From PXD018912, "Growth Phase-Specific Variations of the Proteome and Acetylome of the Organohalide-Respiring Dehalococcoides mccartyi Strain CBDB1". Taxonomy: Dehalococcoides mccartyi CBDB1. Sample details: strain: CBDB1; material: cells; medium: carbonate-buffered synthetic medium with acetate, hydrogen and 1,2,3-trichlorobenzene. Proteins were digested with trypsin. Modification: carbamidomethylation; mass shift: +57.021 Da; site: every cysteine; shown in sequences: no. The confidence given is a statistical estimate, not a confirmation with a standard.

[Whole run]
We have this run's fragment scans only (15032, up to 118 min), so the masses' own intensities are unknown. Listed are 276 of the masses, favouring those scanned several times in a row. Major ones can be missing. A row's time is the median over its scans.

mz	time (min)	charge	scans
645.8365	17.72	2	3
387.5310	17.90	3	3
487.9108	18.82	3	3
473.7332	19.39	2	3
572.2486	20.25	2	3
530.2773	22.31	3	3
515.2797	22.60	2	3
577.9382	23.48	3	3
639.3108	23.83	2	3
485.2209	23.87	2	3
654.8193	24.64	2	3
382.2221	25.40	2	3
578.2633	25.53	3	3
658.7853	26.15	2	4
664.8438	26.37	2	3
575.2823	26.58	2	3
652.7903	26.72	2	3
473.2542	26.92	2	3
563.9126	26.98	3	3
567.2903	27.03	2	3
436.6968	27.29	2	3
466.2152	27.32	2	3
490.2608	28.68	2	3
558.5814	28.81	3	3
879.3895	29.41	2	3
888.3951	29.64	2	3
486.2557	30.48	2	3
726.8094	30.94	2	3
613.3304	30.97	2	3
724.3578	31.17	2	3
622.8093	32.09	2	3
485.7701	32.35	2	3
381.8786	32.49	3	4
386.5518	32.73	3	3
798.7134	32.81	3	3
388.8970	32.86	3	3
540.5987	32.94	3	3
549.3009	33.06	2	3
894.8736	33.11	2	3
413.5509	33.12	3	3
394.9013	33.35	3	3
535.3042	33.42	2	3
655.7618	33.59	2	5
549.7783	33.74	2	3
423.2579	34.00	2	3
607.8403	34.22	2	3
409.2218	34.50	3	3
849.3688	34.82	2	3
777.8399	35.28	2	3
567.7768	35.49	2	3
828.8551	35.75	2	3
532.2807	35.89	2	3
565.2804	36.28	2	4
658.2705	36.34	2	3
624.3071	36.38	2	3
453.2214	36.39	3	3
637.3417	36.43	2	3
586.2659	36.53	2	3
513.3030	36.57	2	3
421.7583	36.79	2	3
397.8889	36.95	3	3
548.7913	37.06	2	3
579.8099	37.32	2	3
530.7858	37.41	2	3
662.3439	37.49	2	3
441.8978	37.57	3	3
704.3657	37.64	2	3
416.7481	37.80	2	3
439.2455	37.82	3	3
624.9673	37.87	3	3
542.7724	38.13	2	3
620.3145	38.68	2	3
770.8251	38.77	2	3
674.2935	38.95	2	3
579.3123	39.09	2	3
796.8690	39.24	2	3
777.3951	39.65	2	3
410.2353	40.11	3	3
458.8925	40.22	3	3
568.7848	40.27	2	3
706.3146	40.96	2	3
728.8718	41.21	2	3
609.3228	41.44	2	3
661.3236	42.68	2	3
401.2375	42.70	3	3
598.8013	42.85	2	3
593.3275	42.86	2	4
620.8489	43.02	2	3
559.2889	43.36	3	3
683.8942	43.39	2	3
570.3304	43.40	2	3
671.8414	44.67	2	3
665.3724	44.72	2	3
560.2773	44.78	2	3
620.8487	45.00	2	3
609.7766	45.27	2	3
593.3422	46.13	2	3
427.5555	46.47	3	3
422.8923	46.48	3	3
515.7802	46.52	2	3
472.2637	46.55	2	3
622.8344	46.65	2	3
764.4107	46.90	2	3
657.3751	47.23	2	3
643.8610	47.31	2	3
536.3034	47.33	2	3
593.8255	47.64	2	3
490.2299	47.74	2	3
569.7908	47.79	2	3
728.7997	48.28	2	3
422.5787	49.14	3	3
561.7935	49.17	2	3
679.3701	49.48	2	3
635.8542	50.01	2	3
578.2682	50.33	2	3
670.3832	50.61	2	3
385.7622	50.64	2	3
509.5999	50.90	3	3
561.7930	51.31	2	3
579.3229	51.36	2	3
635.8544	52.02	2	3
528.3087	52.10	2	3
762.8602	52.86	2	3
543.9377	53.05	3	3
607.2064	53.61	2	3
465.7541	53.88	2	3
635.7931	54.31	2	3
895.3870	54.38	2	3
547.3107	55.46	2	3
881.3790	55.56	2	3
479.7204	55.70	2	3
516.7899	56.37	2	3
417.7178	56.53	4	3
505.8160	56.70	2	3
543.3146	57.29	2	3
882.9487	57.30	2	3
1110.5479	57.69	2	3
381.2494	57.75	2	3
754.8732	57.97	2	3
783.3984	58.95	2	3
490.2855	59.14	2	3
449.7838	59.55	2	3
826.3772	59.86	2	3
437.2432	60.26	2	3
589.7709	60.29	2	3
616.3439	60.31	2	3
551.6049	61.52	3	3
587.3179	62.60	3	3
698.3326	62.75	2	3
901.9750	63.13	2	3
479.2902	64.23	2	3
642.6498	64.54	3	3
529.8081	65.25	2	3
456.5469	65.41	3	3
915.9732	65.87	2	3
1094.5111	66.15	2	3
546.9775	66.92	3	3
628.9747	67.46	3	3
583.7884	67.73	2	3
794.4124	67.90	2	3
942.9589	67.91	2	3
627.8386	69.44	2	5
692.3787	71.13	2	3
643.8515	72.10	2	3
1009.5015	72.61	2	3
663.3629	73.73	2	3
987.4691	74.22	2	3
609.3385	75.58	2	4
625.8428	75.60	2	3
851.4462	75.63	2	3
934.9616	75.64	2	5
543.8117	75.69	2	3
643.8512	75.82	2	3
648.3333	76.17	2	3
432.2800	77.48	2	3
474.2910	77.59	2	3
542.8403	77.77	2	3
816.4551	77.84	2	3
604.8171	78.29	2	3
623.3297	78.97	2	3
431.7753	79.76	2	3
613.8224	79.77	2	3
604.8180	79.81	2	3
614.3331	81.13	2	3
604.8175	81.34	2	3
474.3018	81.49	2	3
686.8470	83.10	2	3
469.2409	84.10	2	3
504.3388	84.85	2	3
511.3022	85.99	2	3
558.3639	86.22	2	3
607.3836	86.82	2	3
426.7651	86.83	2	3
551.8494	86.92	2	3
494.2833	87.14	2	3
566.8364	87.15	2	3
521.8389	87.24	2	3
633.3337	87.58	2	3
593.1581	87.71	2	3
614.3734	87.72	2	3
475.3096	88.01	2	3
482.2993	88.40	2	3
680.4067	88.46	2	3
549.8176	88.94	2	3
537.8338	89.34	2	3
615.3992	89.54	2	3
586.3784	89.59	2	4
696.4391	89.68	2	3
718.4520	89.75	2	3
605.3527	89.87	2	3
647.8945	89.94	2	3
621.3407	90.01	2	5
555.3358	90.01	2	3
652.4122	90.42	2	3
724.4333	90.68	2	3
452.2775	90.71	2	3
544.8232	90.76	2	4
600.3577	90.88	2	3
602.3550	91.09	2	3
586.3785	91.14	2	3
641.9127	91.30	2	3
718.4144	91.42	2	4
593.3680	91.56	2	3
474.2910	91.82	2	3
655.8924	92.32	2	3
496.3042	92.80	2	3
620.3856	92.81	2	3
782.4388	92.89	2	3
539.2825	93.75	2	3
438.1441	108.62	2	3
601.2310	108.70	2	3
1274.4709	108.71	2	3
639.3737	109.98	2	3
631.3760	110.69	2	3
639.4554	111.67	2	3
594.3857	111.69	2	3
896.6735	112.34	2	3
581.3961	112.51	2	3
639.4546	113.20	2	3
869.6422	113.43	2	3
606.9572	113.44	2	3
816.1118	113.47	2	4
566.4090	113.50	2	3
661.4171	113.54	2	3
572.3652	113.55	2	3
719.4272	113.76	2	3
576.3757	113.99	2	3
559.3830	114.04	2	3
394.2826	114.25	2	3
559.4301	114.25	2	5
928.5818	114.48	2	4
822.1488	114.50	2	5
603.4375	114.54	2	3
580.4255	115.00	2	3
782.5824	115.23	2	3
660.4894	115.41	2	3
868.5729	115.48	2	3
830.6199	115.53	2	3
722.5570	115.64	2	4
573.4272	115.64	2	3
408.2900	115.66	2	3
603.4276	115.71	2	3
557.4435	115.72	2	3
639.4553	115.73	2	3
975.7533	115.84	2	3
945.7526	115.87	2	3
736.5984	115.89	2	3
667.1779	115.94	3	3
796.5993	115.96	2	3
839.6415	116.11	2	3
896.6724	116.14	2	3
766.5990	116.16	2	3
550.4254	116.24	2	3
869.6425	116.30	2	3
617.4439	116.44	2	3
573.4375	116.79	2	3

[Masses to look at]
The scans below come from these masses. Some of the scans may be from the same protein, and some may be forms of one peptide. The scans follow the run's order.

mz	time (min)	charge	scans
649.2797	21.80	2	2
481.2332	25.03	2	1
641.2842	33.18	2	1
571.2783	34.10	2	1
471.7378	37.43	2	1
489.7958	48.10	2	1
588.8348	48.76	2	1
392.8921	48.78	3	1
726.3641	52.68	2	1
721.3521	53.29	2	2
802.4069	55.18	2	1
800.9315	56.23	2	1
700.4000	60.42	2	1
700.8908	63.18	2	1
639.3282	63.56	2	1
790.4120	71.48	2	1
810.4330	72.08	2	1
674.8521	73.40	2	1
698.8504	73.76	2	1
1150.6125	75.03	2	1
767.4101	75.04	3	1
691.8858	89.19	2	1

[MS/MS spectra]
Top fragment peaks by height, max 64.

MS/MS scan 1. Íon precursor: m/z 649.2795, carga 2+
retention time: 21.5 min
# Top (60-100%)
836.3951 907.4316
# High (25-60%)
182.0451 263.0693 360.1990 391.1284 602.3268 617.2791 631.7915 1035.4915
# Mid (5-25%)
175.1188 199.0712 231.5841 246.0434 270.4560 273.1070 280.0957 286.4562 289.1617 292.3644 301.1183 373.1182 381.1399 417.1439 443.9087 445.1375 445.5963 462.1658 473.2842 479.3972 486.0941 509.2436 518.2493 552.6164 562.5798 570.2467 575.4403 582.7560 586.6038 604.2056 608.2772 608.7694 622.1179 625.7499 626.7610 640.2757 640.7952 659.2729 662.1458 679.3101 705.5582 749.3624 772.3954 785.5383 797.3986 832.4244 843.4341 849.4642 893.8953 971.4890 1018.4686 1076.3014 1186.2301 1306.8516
Assigned peaks:
m/z 836.3951: y7
m/z 907.4316: y8
m/z 263.0693: b2
m/z 360.1990: y3
m/z 391.1284: b3
m/z 1035.4915: y9
m/z 617.2791: precursor-CH4SO++
m/z 602.3268: y5
m/z 462.1658: b4
m/z 289.1617: y2
m/z 772.3954: y7-CH4SO
m/z 749.3624: y6
m/z 473.2842: y4
m/z 509.2436: y9-H2O++
m/z 843.4341: y8-CH4SO
m/z 518.2493: y9++
m/z 971.4890: y9-CH4SO
m/z 640.2757: precursor-H2O++
m/z 199.0712: b2-CH4SO
m/z 175.1188: y1
m/z 373.1182: b3-H2O
m/z 1018.4686: y9-NH3
m/z 445.1375: b4-NH3
m/z 582.7560: y10-H2O++
Possible peptides: {"DM[Oxidation]QASM[Oxidation]EIANR": "99%"}

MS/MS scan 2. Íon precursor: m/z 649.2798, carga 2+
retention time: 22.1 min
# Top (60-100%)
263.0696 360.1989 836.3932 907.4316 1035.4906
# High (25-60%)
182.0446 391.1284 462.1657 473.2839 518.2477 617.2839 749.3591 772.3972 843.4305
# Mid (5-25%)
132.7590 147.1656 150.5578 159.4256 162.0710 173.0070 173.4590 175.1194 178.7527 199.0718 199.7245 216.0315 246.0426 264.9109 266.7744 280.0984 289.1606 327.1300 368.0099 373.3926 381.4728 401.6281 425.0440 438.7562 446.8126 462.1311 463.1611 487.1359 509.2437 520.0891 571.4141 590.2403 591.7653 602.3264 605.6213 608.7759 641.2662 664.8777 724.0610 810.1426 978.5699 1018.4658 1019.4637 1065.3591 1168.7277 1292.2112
The same precursor as scan 1. The peaks in common include that scan's y3, y4, y5, y6, y7, y8, y9 and y9++.
Assigned peaks:
m/z 1035.4906: y9
m/z 836.3932: y7
m/z 907.4316: y8
m/z 360.1989: y3
m/z 263.0696: b2
m/z 462.1657: b4
m/z 391.1284: b3
m/z 617.2839: precursor-CH4SO++
m/z 843.4305: y8-CH4SO
m/z 772.3972: y7-CH4SO
m/z 749.3591: y6
m/z 518.2477: y9++
m/z 473.2839: y4
m/z 509.2437: y9-H2O++
m/z 602.3264: y5
m/z 327.1300: b3-CH4SO
m/z 175.1194: y1
m/z 1019.4637: y9-NH3 isotope
m/z 1018.4658: y9-NH3
m/z 289.1606: y2
m/z 591.7653: y10++
m/z 199.0718: b2-CH4SO
Possible peptides: {"DM[Oxidation]QASM[Oxidation]EIANR": "99%"}

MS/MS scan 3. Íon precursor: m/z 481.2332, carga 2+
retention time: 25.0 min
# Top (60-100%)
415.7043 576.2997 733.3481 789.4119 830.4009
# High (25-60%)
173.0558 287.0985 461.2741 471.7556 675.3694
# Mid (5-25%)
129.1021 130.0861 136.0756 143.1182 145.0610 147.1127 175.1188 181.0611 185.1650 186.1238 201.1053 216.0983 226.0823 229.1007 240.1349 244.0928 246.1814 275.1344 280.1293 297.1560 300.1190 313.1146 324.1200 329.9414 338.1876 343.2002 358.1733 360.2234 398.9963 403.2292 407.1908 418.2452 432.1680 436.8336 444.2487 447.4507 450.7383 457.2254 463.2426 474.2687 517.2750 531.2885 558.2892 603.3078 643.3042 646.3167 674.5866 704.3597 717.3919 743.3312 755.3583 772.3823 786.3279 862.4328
Assigned peaks: nothing assigned
Possible peptides: unassigned

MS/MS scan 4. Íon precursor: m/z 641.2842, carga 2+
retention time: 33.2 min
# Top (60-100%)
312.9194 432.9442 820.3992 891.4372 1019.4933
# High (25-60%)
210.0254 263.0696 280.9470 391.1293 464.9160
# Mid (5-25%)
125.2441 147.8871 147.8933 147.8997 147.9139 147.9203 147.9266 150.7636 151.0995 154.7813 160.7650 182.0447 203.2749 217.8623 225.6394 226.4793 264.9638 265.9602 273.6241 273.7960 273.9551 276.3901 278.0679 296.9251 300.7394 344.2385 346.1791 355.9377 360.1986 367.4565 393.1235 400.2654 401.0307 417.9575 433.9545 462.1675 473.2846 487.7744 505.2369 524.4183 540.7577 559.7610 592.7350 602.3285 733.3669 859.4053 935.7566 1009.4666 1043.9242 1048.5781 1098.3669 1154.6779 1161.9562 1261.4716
Compared with scan 1, this peptide measures about 15.99 Da lighter. Shared peaks include that scan's b2, b3, b4, y3, y4 and y5. Shifted by that mass: that scan's y6 to 733.3669, y7 to 820.3992, y8 to 891.4372, y9 to 1019.4933.
Assigned peaks:
m/z 820.3992: y7
m/z 891.4372: y8
m/z 1019.4933: y9
m/z 263.0696: b2
m/z 391.1293: b3
m/z 733.3669: y6
m/z 602.3285: y5
m/z 462.1675: b4
m/z 473.2846: y4
m/z 360.1986: y3
Possible peptides: {"DM[Oxidation]QASMEIANR": "99%"}

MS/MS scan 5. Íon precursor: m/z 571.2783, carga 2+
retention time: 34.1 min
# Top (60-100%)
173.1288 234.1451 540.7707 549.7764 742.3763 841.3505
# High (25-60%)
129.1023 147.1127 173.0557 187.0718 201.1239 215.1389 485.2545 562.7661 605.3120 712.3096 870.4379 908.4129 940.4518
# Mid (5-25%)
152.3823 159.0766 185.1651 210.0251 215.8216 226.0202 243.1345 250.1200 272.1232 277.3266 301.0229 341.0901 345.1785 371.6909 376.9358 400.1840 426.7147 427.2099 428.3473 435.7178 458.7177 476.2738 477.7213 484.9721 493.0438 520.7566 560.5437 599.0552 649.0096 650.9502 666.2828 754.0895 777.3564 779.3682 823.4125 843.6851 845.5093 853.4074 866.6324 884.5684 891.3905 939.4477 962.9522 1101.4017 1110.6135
Assigned peaks:
m/z 234.1451: y2
m/z 742.3763: y6
m/z 562.7661: precursor-NH3++
m/z 870.4379: y7
m/z 908.4129: b7
m/z 485.2545: y8++
m/z 173.0557: b1
m/z 605.3120: y5
m/z 129.1023: y1-H2O
m/z 147.1127: y1
m/z 272.1232: b2
m/z 476.2738: y4
m/z 426.7147: y7-H2O++
m/z 779.3682: b6
m/z 853.4074: y7-NH3
m/z 666.2828: b5
m/z 371.6909: y6++
m/z 427.2099: y7-NH3++
m/z 435.7178: y7++
m/z 400.1840: b3
m/z 891.3905: b7-NH3
m/z 345.1785: y3-H2O
Possible peptides: {"[Carbamyl]-EVQHELESK": "90%"}

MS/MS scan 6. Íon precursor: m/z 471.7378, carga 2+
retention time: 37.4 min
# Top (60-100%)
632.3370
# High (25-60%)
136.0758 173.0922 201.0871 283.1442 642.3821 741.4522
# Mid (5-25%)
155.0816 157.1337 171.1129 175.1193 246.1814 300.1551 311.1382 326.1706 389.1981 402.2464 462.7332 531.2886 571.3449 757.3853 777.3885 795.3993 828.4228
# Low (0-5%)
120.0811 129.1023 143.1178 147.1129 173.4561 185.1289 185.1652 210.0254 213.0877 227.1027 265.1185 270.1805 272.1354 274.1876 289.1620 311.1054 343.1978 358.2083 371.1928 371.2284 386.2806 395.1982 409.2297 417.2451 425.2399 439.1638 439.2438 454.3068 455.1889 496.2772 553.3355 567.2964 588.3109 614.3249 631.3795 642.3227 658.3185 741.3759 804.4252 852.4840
Assigned peaks:
m/z 632.3370: y5
m/z 283.1442: a2
m/z 136.0758: immonium Y
m/z 795.3993: y6
m/z 531.2886: y4
m/z 402.2464: y3
m/z 777.3885: y6-H2O
m/z 462.7332: precursor-H2O++
m/z 311.1382: b2
m/z 389.1981: y6-H2O++
m/z 175.1193: y1
m/z 614.3249: y5-H2O
m/z 289.1620: y2
m/z 272.1354: y2-NH3
m/z 120.0811: immonium F
m/z 265.1185: internal YT
Possible peptides: {"FYTELNR": "99%"}
Probable co-eluting peptide: AEVAVPEVK (2+), giving y1 147.1129, b2 201.0871, y2 246.1814, b3 300.1551, b4 371.1928, y5 571.3449, y6 642.3821, y7 741.4522

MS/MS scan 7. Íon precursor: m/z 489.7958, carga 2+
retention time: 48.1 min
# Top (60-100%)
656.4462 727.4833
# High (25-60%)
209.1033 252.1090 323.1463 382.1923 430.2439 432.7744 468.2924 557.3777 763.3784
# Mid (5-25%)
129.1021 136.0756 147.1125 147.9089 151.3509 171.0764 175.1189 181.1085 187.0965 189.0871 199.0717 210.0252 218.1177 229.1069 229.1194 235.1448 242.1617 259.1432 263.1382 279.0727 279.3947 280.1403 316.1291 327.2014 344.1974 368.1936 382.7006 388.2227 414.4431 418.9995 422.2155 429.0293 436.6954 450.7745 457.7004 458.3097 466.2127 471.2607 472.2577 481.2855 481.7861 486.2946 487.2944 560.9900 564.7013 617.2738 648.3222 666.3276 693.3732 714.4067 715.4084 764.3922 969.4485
Assigned peaks:
m/z 727.4833: y7
m/z 656.4462: y6
m/z 432.7744: y8++
m/z 252.1090: b2
m/z 557.3777: y5
m/z 323.1463: b3
m/z 175.1189: y1
m/z 422.2155: b4
m/z 481.7861: precursor-NH3++ isotope
m/z 481.2855: precursor-NH3++
m/z 458.3097: y4
Possible peptides: {"[Carbamyl]-AHAVVVAIR": "85%"}

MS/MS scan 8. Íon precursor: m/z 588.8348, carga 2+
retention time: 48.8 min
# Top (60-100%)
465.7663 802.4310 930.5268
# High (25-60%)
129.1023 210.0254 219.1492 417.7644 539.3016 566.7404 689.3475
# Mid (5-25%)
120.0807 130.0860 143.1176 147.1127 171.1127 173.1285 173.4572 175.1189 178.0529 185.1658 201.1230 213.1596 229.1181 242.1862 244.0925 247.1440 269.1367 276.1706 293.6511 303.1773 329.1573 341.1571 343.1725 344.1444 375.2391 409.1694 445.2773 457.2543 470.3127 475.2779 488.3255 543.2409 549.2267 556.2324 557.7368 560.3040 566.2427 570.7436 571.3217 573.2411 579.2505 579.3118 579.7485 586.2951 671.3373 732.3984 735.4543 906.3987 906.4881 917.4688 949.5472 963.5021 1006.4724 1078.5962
Assigned peaks:
m/z 802.4310: y7
m/z 465.7663: y8++
m/z 930.5268: y8
m/z 129.1023: y1-H2O
m/z 689.3475: y6
m/z 219.1492: a2
m/z 539.3016: y9++
m/z 488.3255: b4
m/z 445.2773: y4
m/z 247.1440: b2
m/z 147.1127: y1
m/z 276.1706: internal FK
m/z 560.3040: y5
m/z 120.0807: immonium F
m/z 457.2543: y8-NH3++
m/z 671.3373: y6-H2O
m/z 375.2391: b3
m/z 242.1862: y2-H2O
m/z 917.4688: b8
m/z 130.0860: y1-NH3
m/z 470.3127: b4-H2O
m/z 732.3984: b6
Possible peptides: {"VFKIEDGQLK": "99%"}

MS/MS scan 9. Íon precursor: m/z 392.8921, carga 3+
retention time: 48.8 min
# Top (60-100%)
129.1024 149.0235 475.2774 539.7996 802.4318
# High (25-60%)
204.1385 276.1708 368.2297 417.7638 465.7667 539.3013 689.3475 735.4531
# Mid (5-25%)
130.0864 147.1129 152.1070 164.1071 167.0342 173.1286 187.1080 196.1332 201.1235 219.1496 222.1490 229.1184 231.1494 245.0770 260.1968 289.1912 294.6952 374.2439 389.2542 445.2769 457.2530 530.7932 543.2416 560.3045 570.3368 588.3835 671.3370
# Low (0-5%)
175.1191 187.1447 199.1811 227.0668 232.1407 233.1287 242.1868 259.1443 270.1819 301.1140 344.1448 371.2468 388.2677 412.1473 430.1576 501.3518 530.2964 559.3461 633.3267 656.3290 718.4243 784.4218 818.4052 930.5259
The same neutral mass as scan 8, at another charge and at about the same time. The peaks in common include that scan's y1, y4, y5, y6, y7, y8, y8++ and y9++.
Assigned peaks:
m/z 802.4318: y7
m/z 129.1024: y1-H2O
m/z 689.3475: y6
m/z 465.7667: y8++
m/z 539.3013: y9++
m/z 530.7932: y9-NH3++
m/z 445.2769: y4
m/z 560.3045: y5
m/z 671.3370: y6-H2O
m/z 219.1496: a2
m/z 389.2542: internal FKI
m/z 457.2530: y8-NH3++
m/z 130.0864: y1-NH3
m/z 260.1968: y2
m/z 147.1129: y1
m/z 301.1140: internal DGQ
m/z 784.4218: y7-H2O
m/z 930.5259: y8
m/z 530.2964: y9-H2O++
m/z 430.1576: internal EDGQ
m/z 242.1868: y2-H2O
Possible peptides: {"VFKIEDGQLK": "99%"}

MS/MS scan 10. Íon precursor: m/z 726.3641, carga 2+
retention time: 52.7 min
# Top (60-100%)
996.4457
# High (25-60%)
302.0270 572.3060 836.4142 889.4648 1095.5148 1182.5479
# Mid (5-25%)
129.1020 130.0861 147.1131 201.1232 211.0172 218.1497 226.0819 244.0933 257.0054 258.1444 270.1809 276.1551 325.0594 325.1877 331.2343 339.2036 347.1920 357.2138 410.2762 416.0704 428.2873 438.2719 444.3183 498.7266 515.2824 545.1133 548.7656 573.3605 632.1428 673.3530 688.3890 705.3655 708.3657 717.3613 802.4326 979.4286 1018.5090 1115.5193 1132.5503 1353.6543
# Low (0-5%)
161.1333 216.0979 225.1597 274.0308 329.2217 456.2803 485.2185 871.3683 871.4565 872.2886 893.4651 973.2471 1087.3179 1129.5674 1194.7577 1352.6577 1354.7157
Assigned peaks:
m/z 996.4457: y9
m/z 1182.5479: y11
m/z 836.4142: y8
m/z 1095.5148: y10
m/z 572.3060: y6
m/z 673.3530: y7
m/z 339.2036: b4-H2O
m/z 147.1131: y1
m/z 357.2138: b4
m/z 258.1444: y2-H2O
m/z 515.2824: y5
m/z 438.2719: b5-H2O
m/z 717.3613: precursor-H2O++
m/z 270.1809: b3
m/z 276.1551: y2
m/z 347.1920: y3
m/z 979.4286: y9-NH3
m/z 428.2873: a5
m/z 498.7266: y9++
m/z 130.0861: y1-NH3
m/z 201.1232: internal LS
m/z 129.1020: a2
m/z 1353.6543: y13 isotope
m/z 456.2803: b5
m/z 1352.6577: y13
Possible peptides: {"VGLSVCYTGPAAEK": "99%"}

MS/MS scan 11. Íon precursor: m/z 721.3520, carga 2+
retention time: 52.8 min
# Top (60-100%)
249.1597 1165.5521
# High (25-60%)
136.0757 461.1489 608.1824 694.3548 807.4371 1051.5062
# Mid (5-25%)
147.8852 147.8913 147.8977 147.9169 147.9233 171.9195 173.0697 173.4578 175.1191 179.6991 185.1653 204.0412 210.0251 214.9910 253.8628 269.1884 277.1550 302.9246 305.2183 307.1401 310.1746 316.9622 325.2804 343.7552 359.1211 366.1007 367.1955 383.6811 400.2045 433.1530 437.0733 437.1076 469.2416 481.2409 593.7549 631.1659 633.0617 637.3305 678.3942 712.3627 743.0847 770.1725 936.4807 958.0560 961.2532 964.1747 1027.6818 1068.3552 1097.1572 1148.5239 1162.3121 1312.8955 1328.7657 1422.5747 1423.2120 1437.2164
Assigned peaks:
m/z 1165.5521: y11
m/z 249.1597: a2
m/z 694.3548: y7
m/z 136.0757: immonium Y
m/z 1051.5062: y10
m/z 807.4371: y8
m/z 277.1550: b2
m/z 481.2409: y4
m/z 637.3305: y6
m/z 936.4807: y9
m/z 1148.5239: y11-NH3
m/z 359.1211: internal NDE
m/z 310.1746: y2
m/z 367.1955: y3
Possible peptides: {"YINDELGGVNGYK": "99%"}

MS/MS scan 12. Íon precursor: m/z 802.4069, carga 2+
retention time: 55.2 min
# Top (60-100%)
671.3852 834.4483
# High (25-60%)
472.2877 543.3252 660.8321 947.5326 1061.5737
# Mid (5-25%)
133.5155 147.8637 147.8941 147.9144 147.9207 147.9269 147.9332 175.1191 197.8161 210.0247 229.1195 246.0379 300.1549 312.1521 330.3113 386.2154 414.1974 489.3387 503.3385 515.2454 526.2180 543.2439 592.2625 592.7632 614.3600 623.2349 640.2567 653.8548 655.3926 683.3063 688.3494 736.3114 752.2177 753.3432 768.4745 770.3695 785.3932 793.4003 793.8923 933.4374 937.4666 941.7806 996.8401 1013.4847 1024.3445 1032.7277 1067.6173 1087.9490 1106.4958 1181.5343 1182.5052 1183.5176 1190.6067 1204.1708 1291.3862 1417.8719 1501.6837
Assigned peaks:
m/z 834.4483: y8
m/z 671.3852: y7
m/z 472.2877: y4
m/z 1061.5737: y10
m/z 947.5326: y9
m/z 543.3252: y5
m/z 793.8923: precursor-NH3++
m/z 175.1191: y1
m/z 1190.6067: y11
m/z 543.2439: b5
m/z 793.4003: precursor-H2O++
m/z 640.2567: b6-NH3
m/z 753.3432: b7-NH3
m/z 300.1549: b3
m/z 933.4374: b8
m/z 229.1195: b2
m/z 614.3600: y6
m/z 515.2454: a5
m/z 526.2180: b5-NH3
m/z 414.1974: b4
m/z 688.3494: y13++
m/z 770.3695: b7
Possible peptides: {"LDANENLYGAAPTVR": "99%"}

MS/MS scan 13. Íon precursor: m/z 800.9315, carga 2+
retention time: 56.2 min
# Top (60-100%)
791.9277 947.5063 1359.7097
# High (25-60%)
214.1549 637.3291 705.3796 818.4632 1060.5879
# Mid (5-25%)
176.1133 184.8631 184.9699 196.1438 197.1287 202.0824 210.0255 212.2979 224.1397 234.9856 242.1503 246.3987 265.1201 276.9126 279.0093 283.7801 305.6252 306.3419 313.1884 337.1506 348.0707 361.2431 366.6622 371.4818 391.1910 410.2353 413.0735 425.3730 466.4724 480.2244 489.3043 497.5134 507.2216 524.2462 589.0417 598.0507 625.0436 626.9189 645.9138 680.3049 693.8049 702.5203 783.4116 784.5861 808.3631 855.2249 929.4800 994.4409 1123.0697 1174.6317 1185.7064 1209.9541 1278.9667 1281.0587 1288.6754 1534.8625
Assigned peaks:
m/z 791.9277: precursor-H2O++
m/z 1359.7097: y12
m/z 947.5063: y8
m/z 214.1549: a2
m/z 705.3796: y6
m/z 818.4632: y7
m/z 637.3291: b6-NH3
m/z 1060.5879: y9
m/z 524.2462: b5-NH3
m/z 242.1503: b2
m/z 1174.6317: y10
m/z 1288.6754: y11
m/z 489.3043: y4
m/z 361.2431: y3
m/z 224.1397: b2-H2O
m/z 313.1884: b3
Possible peptides: {"QIANNLEISEQTIK": "99%"}

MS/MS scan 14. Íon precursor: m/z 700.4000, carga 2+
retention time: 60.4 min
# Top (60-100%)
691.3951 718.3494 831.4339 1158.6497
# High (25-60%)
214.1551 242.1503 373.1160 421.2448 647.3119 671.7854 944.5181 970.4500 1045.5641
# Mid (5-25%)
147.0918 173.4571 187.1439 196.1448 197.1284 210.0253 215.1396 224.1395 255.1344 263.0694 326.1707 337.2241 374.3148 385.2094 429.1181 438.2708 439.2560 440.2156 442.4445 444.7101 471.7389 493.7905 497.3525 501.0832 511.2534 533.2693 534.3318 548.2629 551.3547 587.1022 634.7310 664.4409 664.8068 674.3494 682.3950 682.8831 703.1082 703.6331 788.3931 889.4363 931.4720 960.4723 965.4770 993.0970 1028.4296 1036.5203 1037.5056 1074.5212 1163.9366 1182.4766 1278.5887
Assigned peaks:
m/z 831.4339: y8
m/z 691.3951: precursor-H2O++
m/z 1158.6497: y11
m/z 718.3494: y7
m/z 1045.5641: y10
m/z 214.1551: a2
m/z 944.5181: y9
m/z 242.1503: b2
m/z 647.3119: y6
m/z 439.2560: b4-NH3
m/z 197.1284: internal LT-H2O
m/z 224.1395: b2-H2O
m/z 438.2708: b4-H2O
m/z 551.3547: b5-H2O
m/z 215.1396: internal LT
m/z 187.1439: internal LT-CO
m/z 533.2693: y5
m/z 337.2241: b3-H2O
m/z 664.4409: b6-H2O
Possible peptides: {"QILTLIANGNTNK": "99%"}

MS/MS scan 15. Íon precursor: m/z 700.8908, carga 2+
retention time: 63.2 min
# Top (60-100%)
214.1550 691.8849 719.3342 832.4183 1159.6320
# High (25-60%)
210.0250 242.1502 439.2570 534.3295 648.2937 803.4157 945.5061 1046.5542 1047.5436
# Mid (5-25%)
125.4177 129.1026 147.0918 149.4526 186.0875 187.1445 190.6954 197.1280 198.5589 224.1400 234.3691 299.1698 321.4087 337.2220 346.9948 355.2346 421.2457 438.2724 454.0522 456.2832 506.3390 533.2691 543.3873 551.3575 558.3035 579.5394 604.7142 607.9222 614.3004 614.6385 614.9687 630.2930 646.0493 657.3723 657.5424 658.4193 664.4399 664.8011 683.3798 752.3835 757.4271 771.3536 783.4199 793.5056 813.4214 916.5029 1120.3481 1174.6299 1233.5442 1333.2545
Against scan 14, the neutral mass is about 0.98 Da heavier. Shared peaks include scan 14's b2 and y5. Shifted by that mass: that scan's y6 to 648.2937, y7 to 719.3342, y8 to 832.4183, y9 to 945.5061, y10 to 1046.5542.
Assigned peaks:
m/z 832.4183: y8
m/z 1159.6320: y11
m/z 719.3342: y7
m/z 691.8849: precursor-H2O++
m/z 214.1550: a2
m/z 1046.5542: y10
m/z 945.5061: y9
m/z 242.1502: b2
m/z 648.2937: y6
m/z 439.2570: b4-NH3
m/z 533.2691: y5
m/z 224.1400: b2-H2O
m/z 551.3575: b5-H2O
m/z 355.2346: b3
m/z 456.2832: b4
m/z 337.2220: b3-H2O
m/z 438.2724: b4-H2O
m/z 664.4399: b6-H2O
m/z 129.1026: y1-H2O
Possible peptides: {"QILTLIAN[Deamidated]GNTNK": "98%"}

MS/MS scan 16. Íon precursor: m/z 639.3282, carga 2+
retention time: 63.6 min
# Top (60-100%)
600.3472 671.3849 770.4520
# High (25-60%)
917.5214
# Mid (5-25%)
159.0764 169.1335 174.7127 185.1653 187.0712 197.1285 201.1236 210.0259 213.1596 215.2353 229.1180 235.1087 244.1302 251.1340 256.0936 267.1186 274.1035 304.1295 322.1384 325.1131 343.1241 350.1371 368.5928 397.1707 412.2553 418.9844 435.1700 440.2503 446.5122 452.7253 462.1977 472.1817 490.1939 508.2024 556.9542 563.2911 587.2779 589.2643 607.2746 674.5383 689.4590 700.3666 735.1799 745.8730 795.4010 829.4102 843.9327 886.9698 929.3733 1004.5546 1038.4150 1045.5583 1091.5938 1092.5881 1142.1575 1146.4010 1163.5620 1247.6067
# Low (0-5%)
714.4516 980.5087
Assigned peaks:
m/z 600.3472: y5
m/z 671.3849: y6
m/z 770.4520: y7
m/z 917.5214: y8
m/z 1004.5546: y9
m/z 343.1241: b4-H2O
m/z 490.1939: b5-H2O
m/z 159.0764: a2
m/z 607.2746: b6
m/z 187.0712: b2
m/z 589.2643: b6-H2O
m/z 508.2024: b5
m/z 304.1295: internal SSF-H2O
m/z 256.0936: b3-H2O
m/z 235.1087: internal SF
m/z 1092.5881: y10 isotope
m/z 274.1035: b3
m/z 1091.5938: y10
m/z 322.1384: internal SSF
Possible peptides: {"DASSFVAPLTNR": "99%"}

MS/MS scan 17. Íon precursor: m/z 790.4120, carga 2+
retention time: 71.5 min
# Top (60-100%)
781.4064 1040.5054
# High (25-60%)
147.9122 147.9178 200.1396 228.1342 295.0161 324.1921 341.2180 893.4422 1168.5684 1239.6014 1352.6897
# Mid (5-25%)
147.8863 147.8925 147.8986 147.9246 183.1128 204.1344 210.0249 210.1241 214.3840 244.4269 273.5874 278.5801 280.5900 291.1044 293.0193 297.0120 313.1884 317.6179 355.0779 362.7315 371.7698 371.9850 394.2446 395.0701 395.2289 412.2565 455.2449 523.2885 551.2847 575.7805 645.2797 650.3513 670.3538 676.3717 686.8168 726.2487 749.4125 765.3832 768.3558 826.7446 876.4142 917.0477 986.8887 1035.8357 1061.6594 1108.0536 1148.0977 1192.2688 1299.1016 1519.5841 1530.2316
Assigned peaks:
m/z 781.4064: precursor-H2O++
m/z 1040.5054: y9
m/z 1168.5684: y10
m/z 200.1396: a2
m/z 1352.6897: y12
m/z 1239.6014: y11
m/z 893.4422: y8
m/z 228.1342: b2
m/z 324.1921: b3-NH3
m/z 341.2180: b3
m/z 395.2289: b4-NH3
m/z 765.3832: y7
m/z 204.1344: y2
m/z 575.7805: y10-H2O++
m/z 551.2847: y5
m/z 650.3513: y6
m/z 670.3538: b6-NH3
m/z 394.2446: b4-H2O
m/z 313.1884: internal LAQ
m/z 523.2885: b5-NH3
m/z 876.4142: y8-NH3
m/z 210.1241: b2-H2O
m/z 412.2565: b4
Possible peptides: {"QVLAQFQDVSM[Oxidation]LGK": "99%"}

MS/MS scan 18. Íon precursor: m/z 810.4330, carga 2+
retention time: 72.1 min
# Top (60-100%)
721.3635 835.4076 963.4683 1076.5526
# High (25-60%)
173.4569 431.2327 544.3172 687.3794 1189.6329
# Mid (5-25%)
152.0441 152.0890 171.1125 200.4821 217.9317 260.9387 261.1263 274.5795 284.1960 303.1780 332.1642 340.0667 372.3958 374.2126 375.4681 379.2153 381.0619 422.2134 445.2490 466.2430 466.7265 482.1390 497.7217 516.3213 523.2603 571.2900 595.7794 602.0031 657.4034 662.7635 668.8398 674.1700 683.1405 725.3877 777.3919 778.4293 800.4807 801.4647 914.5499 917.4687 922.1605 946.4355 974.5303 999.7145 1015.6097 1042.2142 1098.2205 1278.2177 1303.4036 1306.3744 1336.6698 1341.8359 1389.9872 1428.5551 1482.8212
Assigned peaks:
m/z 1076.5526: y10
m/z 963.4683: y9
m/z 721.3635: y7
m/z 835.4076: y8
m/z 1189.6329: y11
m/z 431.2327: b4
m/z 544.3172: b5
m/z 516.3213: a5
m/z 261.1263: internal LM[Oxidation]
m/z 657.4034: b6
m/z 303.1780: y3
m/z 778.4293: precursor-CH4SO++
m/z 1336.6698: y12
m/z 284.1960: b3
m/z 374.2126: internal LM[Oxidation]I
m/z 725.3877: y13++
m/z 523.2603: y5
m/z 445.2490: internal ALM[Oxidation]I
m/z 946.4355: y9-NH3
m/z 332.1642: internal ALM[Oxidation]
m/z 466.2430: y4
m/z 171.1125: b2
m/z 668.8398: y12++
Possible peptides: {"VALM[Oxidation]ILQNPTGYGAR": "99%"}

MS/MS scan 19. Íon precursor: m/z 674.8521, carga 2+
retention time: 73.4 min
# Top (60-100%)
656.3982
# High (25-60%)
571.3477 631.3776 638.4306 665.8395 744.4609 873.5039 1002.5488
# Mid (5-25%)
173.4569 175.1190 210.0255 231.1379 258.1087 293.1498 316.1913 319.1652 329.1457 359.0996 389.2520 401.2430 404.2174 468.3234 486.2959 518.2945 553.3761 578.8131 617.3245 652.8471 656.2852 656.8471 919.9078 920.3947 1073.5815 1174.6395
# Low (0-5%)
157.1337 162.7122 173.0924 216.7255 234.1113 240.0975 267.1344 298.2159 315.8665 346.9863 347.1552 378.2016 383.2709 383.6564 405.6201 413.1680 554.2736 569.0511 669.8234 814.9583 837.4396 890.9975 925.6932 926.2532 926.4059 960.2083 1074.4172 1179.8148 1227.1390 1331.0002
Assigned peaks:
m/z 1002.5488: y8
m/z 873.5039: y7
m/z 631.3776: y5
m/z 665.8395: precursor-H2O++
m/z 744.4609: y6
m/z 518.2945: y4
m/z 1073.5815: y9
m/z 258.1087: b3-H2O
m/z 389.2520: y3
m/z 329.1457: b4-H2O
m/z 1174.6395: y10
m/z 578.8131: y10-H2O++
m/z 175.1190: y1
m/z 347.1552: b4
Possible peptides: {"SSTAEELIETIR": "99%"}

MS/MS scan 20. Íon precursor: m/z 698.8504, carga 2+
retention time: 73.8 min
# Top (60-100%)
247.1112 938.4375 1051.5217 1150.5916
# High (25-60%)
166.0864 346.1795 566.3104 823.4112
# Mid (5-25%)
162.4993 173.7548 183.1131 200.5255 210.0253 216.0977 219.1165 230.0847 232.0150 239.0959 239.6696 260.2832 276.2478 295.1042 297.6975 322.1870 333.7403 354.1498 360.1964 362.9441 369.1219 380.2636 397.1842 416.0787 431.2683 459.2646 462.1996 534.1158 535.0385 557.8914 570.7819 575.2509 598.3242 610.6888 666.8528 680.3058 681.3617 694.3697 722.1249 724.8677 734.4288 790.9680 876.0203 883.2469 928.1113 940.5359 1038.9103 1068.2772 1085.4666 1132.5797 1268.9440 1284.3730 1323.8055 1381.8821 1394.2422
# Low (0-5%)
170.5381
Assigned peaks:
m/z 1150.5916: y9
m/z 1051.5217: y8
m/z 247.1112: b2
m/z 938.4375: y7
m/z 566.3104: y4
m/z 346.1795: b3
m/z 823.4112: y6
m/z 694.3697: y5
m/z 666.8528: precursor-CH4SO++
m/z 219.1165: a2
m/z 183.1131: b2-CH4SO
m/z 459.2646: b4
m/z 360.1964: internal M[Oxidation]VI
m/z 322.1870: y2
m/z 1132.5797: y9-H2O
m/z 431.2683: a4
Possible peptides: {"VM[Oxidation]VIDEQPFFR": "99%"}

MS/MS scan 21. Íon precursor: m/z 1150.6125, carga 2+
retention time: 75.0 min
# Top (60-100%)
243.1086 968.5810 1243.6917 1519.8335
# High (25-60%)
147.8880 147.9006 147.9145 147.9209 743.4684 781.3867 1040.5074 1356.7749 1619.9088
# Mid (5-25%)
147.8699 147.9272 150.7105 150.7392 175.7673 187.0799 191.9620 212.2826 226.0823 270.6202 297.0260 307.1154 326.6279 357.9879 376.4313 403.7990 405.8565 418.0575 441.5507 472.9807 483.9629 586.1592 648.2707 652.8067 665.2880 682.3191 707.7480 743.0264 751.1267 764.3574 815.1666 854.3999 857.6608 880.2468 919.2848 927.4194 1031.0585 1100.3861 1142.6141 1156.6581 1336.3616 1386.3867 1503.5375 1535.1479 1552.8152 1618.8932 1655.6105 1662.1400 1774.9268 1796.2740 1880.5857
Assigned peaks:
m/z 1243.6917: y12
m/z 968.5810: y9
m/z 1519.8335: y14
m/z 243.1086: b2
m/z 1356.7749: y13
m/z 781.3867: b7
m/z 743.4684: y7
m/z 1619.9088: y15 isotope
m/z 1040.5074: b9-NH3
m/z 1156.6581: y11
m/z 764.3574: b7-NH3
m/z 682.3191: b6
m/z 665.2880: b6-NH3
m/z 927.4194: b8-NH3
m/z 226.0823: b2-NH3
m/z 1618.8932: y15
Possible peptides: {"NQNPDIVYISSTPQPTSVIVK": "90%"}

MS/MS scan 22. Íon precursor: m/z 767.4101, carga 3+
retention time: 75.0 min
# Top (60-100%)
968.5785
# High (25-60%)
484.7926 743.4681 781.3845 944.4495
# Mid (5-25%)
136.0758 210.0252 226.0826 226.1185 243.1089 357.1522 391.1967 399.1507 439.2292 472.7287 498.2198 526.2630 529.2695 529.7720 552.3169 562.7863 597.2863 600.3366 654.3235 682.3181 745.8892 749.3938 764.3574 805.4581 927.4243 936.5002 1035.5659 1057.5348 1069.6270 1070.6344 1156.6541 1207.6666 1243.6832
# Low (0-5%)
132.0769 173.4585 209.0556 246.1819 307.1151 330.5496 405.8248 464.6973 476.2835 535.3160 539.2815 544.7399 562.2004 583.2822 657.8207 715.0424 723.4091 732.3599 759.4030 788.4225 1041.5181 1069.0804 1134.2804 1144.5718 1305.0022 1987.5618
Same neutral mass as scan 21, at another charge and at about the same time. The peaks in common include that scan's b2, b6, b7, y7, y9, y11 and y12.
Assigned peaks:
m/z 968.5785: y9
m/z 743.4681: y7
m/z 944.4495: b8
m/z 484.7926: y9++
m/z 781.3845: b7
m/z 243.1089: b2
m/z 136.0758: immonium Y
m/z 1243.6832: y12
m/z 764.3574: b7-NH3
m/z 226.1185: internal PQ
m/z 1156.6541: y11
m/z 927.4243: b8-NH3
m/z 226.0826: b2-NH3
m/z 1057.5348: b9
m/z 654.3235: a6
m/z 1070.6344: y10 isotope
m/z 1069.6270: y10
m/z 357.1522: b3
m/z 682.3181: b6
m/z 1144.5718: b10
m/z 535.3160: y10++
m/z 476.2835: y9-NH3++
m/z 246.1819: y2
Possible peptides: {"NQNPDIVYISSTPQPTSVIVK": "99%"}

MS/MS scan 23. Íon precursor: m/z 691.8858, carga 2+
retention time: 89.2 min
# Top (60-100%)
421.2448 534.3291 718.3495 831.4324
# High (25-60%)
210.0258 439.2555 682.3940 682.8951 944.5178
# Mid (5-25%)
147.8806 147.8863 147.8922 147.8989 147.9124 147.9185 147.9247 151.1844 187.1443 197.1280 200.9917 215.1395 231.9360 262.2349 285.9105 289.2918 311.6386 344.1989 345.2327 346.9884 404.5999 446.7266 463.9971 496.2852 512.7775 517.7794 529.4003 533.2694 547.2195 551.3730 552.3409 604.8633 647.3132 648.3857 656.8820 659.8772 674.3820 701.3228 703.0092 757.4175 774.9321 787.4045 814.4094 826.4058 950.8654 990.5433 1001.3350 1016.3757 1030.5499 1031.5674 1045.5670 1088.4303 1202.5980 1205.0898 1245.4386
Against scan 14, this peptide measures about 17.03 Da lighter. The peaks in common include scan 14's y5, y6, y7, y8, y9 and y10.
Assigned peaks:
m/z 718.3495: y7
m/z 831.4324: y8
m/z 421.2448: b4-H2O
m/z 534.3291: b5-H2O
m/z 439.2555: b4
m/z 944.5178: y9
m/z 647.3132: y6
m/z 552.3409: b5
m/z 1045.5670: y10
m/z 187.1443: internal LT-CO
m/z 533.2694: y5
m/z 701.3228: y7-NH3
m/z 814.4094: y8-NH3
m/z 215.1395: internal LT
m/z 197.1280: a2
Possible peptides: {"[Gln->pyro-Glu]-QILTLIANGNTNK": "99%"}

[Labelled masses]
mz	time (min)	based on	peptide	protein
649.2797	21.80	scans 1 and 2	DM[Oxidation]QASM[Oxidation]EIANR	cbdbA896
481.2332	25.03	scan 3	not assigned	-
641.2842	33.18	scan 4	DM[Oxidation]QASMEIANR	cbdbA896
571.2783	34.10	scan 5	[Carbamyl]-EVQHELESK	hisC
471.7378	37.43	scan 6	FYTELNR	hisC
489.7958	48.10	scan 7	[Carbamyl]-AHAVVVAIR	DNA-binding response regulator, LuxR family (A0A916KMZ4)
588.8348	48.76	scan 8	VFKIEDGQLK	cbdbA896
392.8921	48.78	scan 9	VFKIEDGQLK	cbdbA896
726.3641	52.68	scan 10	VGLSVCYTGPAAEK	cbdbA896
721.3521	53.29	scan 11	YINDELGGVNGYK	cbdbA896
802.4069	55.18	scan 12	LDANENLYGAAPTVR	hisC
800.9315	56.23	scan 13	QIANNLEISEQTIK	DNA-binding response regulator, LuxR family (A0A916KMZ4)
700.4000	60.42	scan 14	QILTLIANGNTNK	DNA-binding response regulator, LuxR family (A0A916KMZ4)
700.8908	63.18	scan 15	QILTLIAN[Deamidated]GNTNK	DNA-binding response regulator, LuxR family (A0A916KMZ4)
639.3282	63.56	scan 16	DASSFVAPLTNR	DNA-binding response regulator, LuxR family (A0A916KMZ4)
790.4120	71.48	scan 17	QVLAQFQDVSM[Oxidation]LGK	DNA-binding response regulator, LuxR family (A0A916KMZ4)
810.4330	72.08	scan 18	VALM[Oxidation]ILQNPTGYGAR	cbdbA896
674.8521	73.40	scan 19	SSTAEELIETIR	DNA-binding response regulator, LuxR family (A0A916KMZ4)
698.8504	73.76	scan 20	VM[Oxidation]VIDEQPFFR	DNA-binding response regulator, LuxR family (A0A916KMZ4)
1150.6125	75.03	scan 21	NQNPDIVYISSTPQPTSVIVK	cbdbA896
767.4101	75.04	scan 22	NQNPDIVYISSTPQPTSVIVK	cbdbA896
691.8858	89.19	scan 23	[Gln->pyro-Glu]-QILTLIANGNTNK	DNA-binding response regulator, LuxR family (A0A916KMZ4)

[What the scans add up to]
- Scans 1, 2, 4, 8, 9, 10, 11, 18, 21 and 22: 6 peptides of Branched-chain amino acid ABC transporter,periplasmic amino acid-binding protein (cbdbA896, A0A916KMG3). These scans cover residues 50-63, 77-89, 126-136, 188-202, 238-258 and 398-407 of its 428 residues.
- Scans 5, 6 and 12: 3 peptides of Histidinol-phosphate aminotransferase (hisC, Q3ZXL8). These scans cover residues 37-51, 122-128 and 312-320 of its 358 residues.
- Scans 7, 13, 14, 15, 16, 17, 19, 20 and 23: 7 peptides of DNA-binding response regulator, LuxR family (cbdbA1301, A0A916KMZ4). These scans cover residues 9-19, 108-119, 141-166, 169-195 and 211-219 of its 225 residues.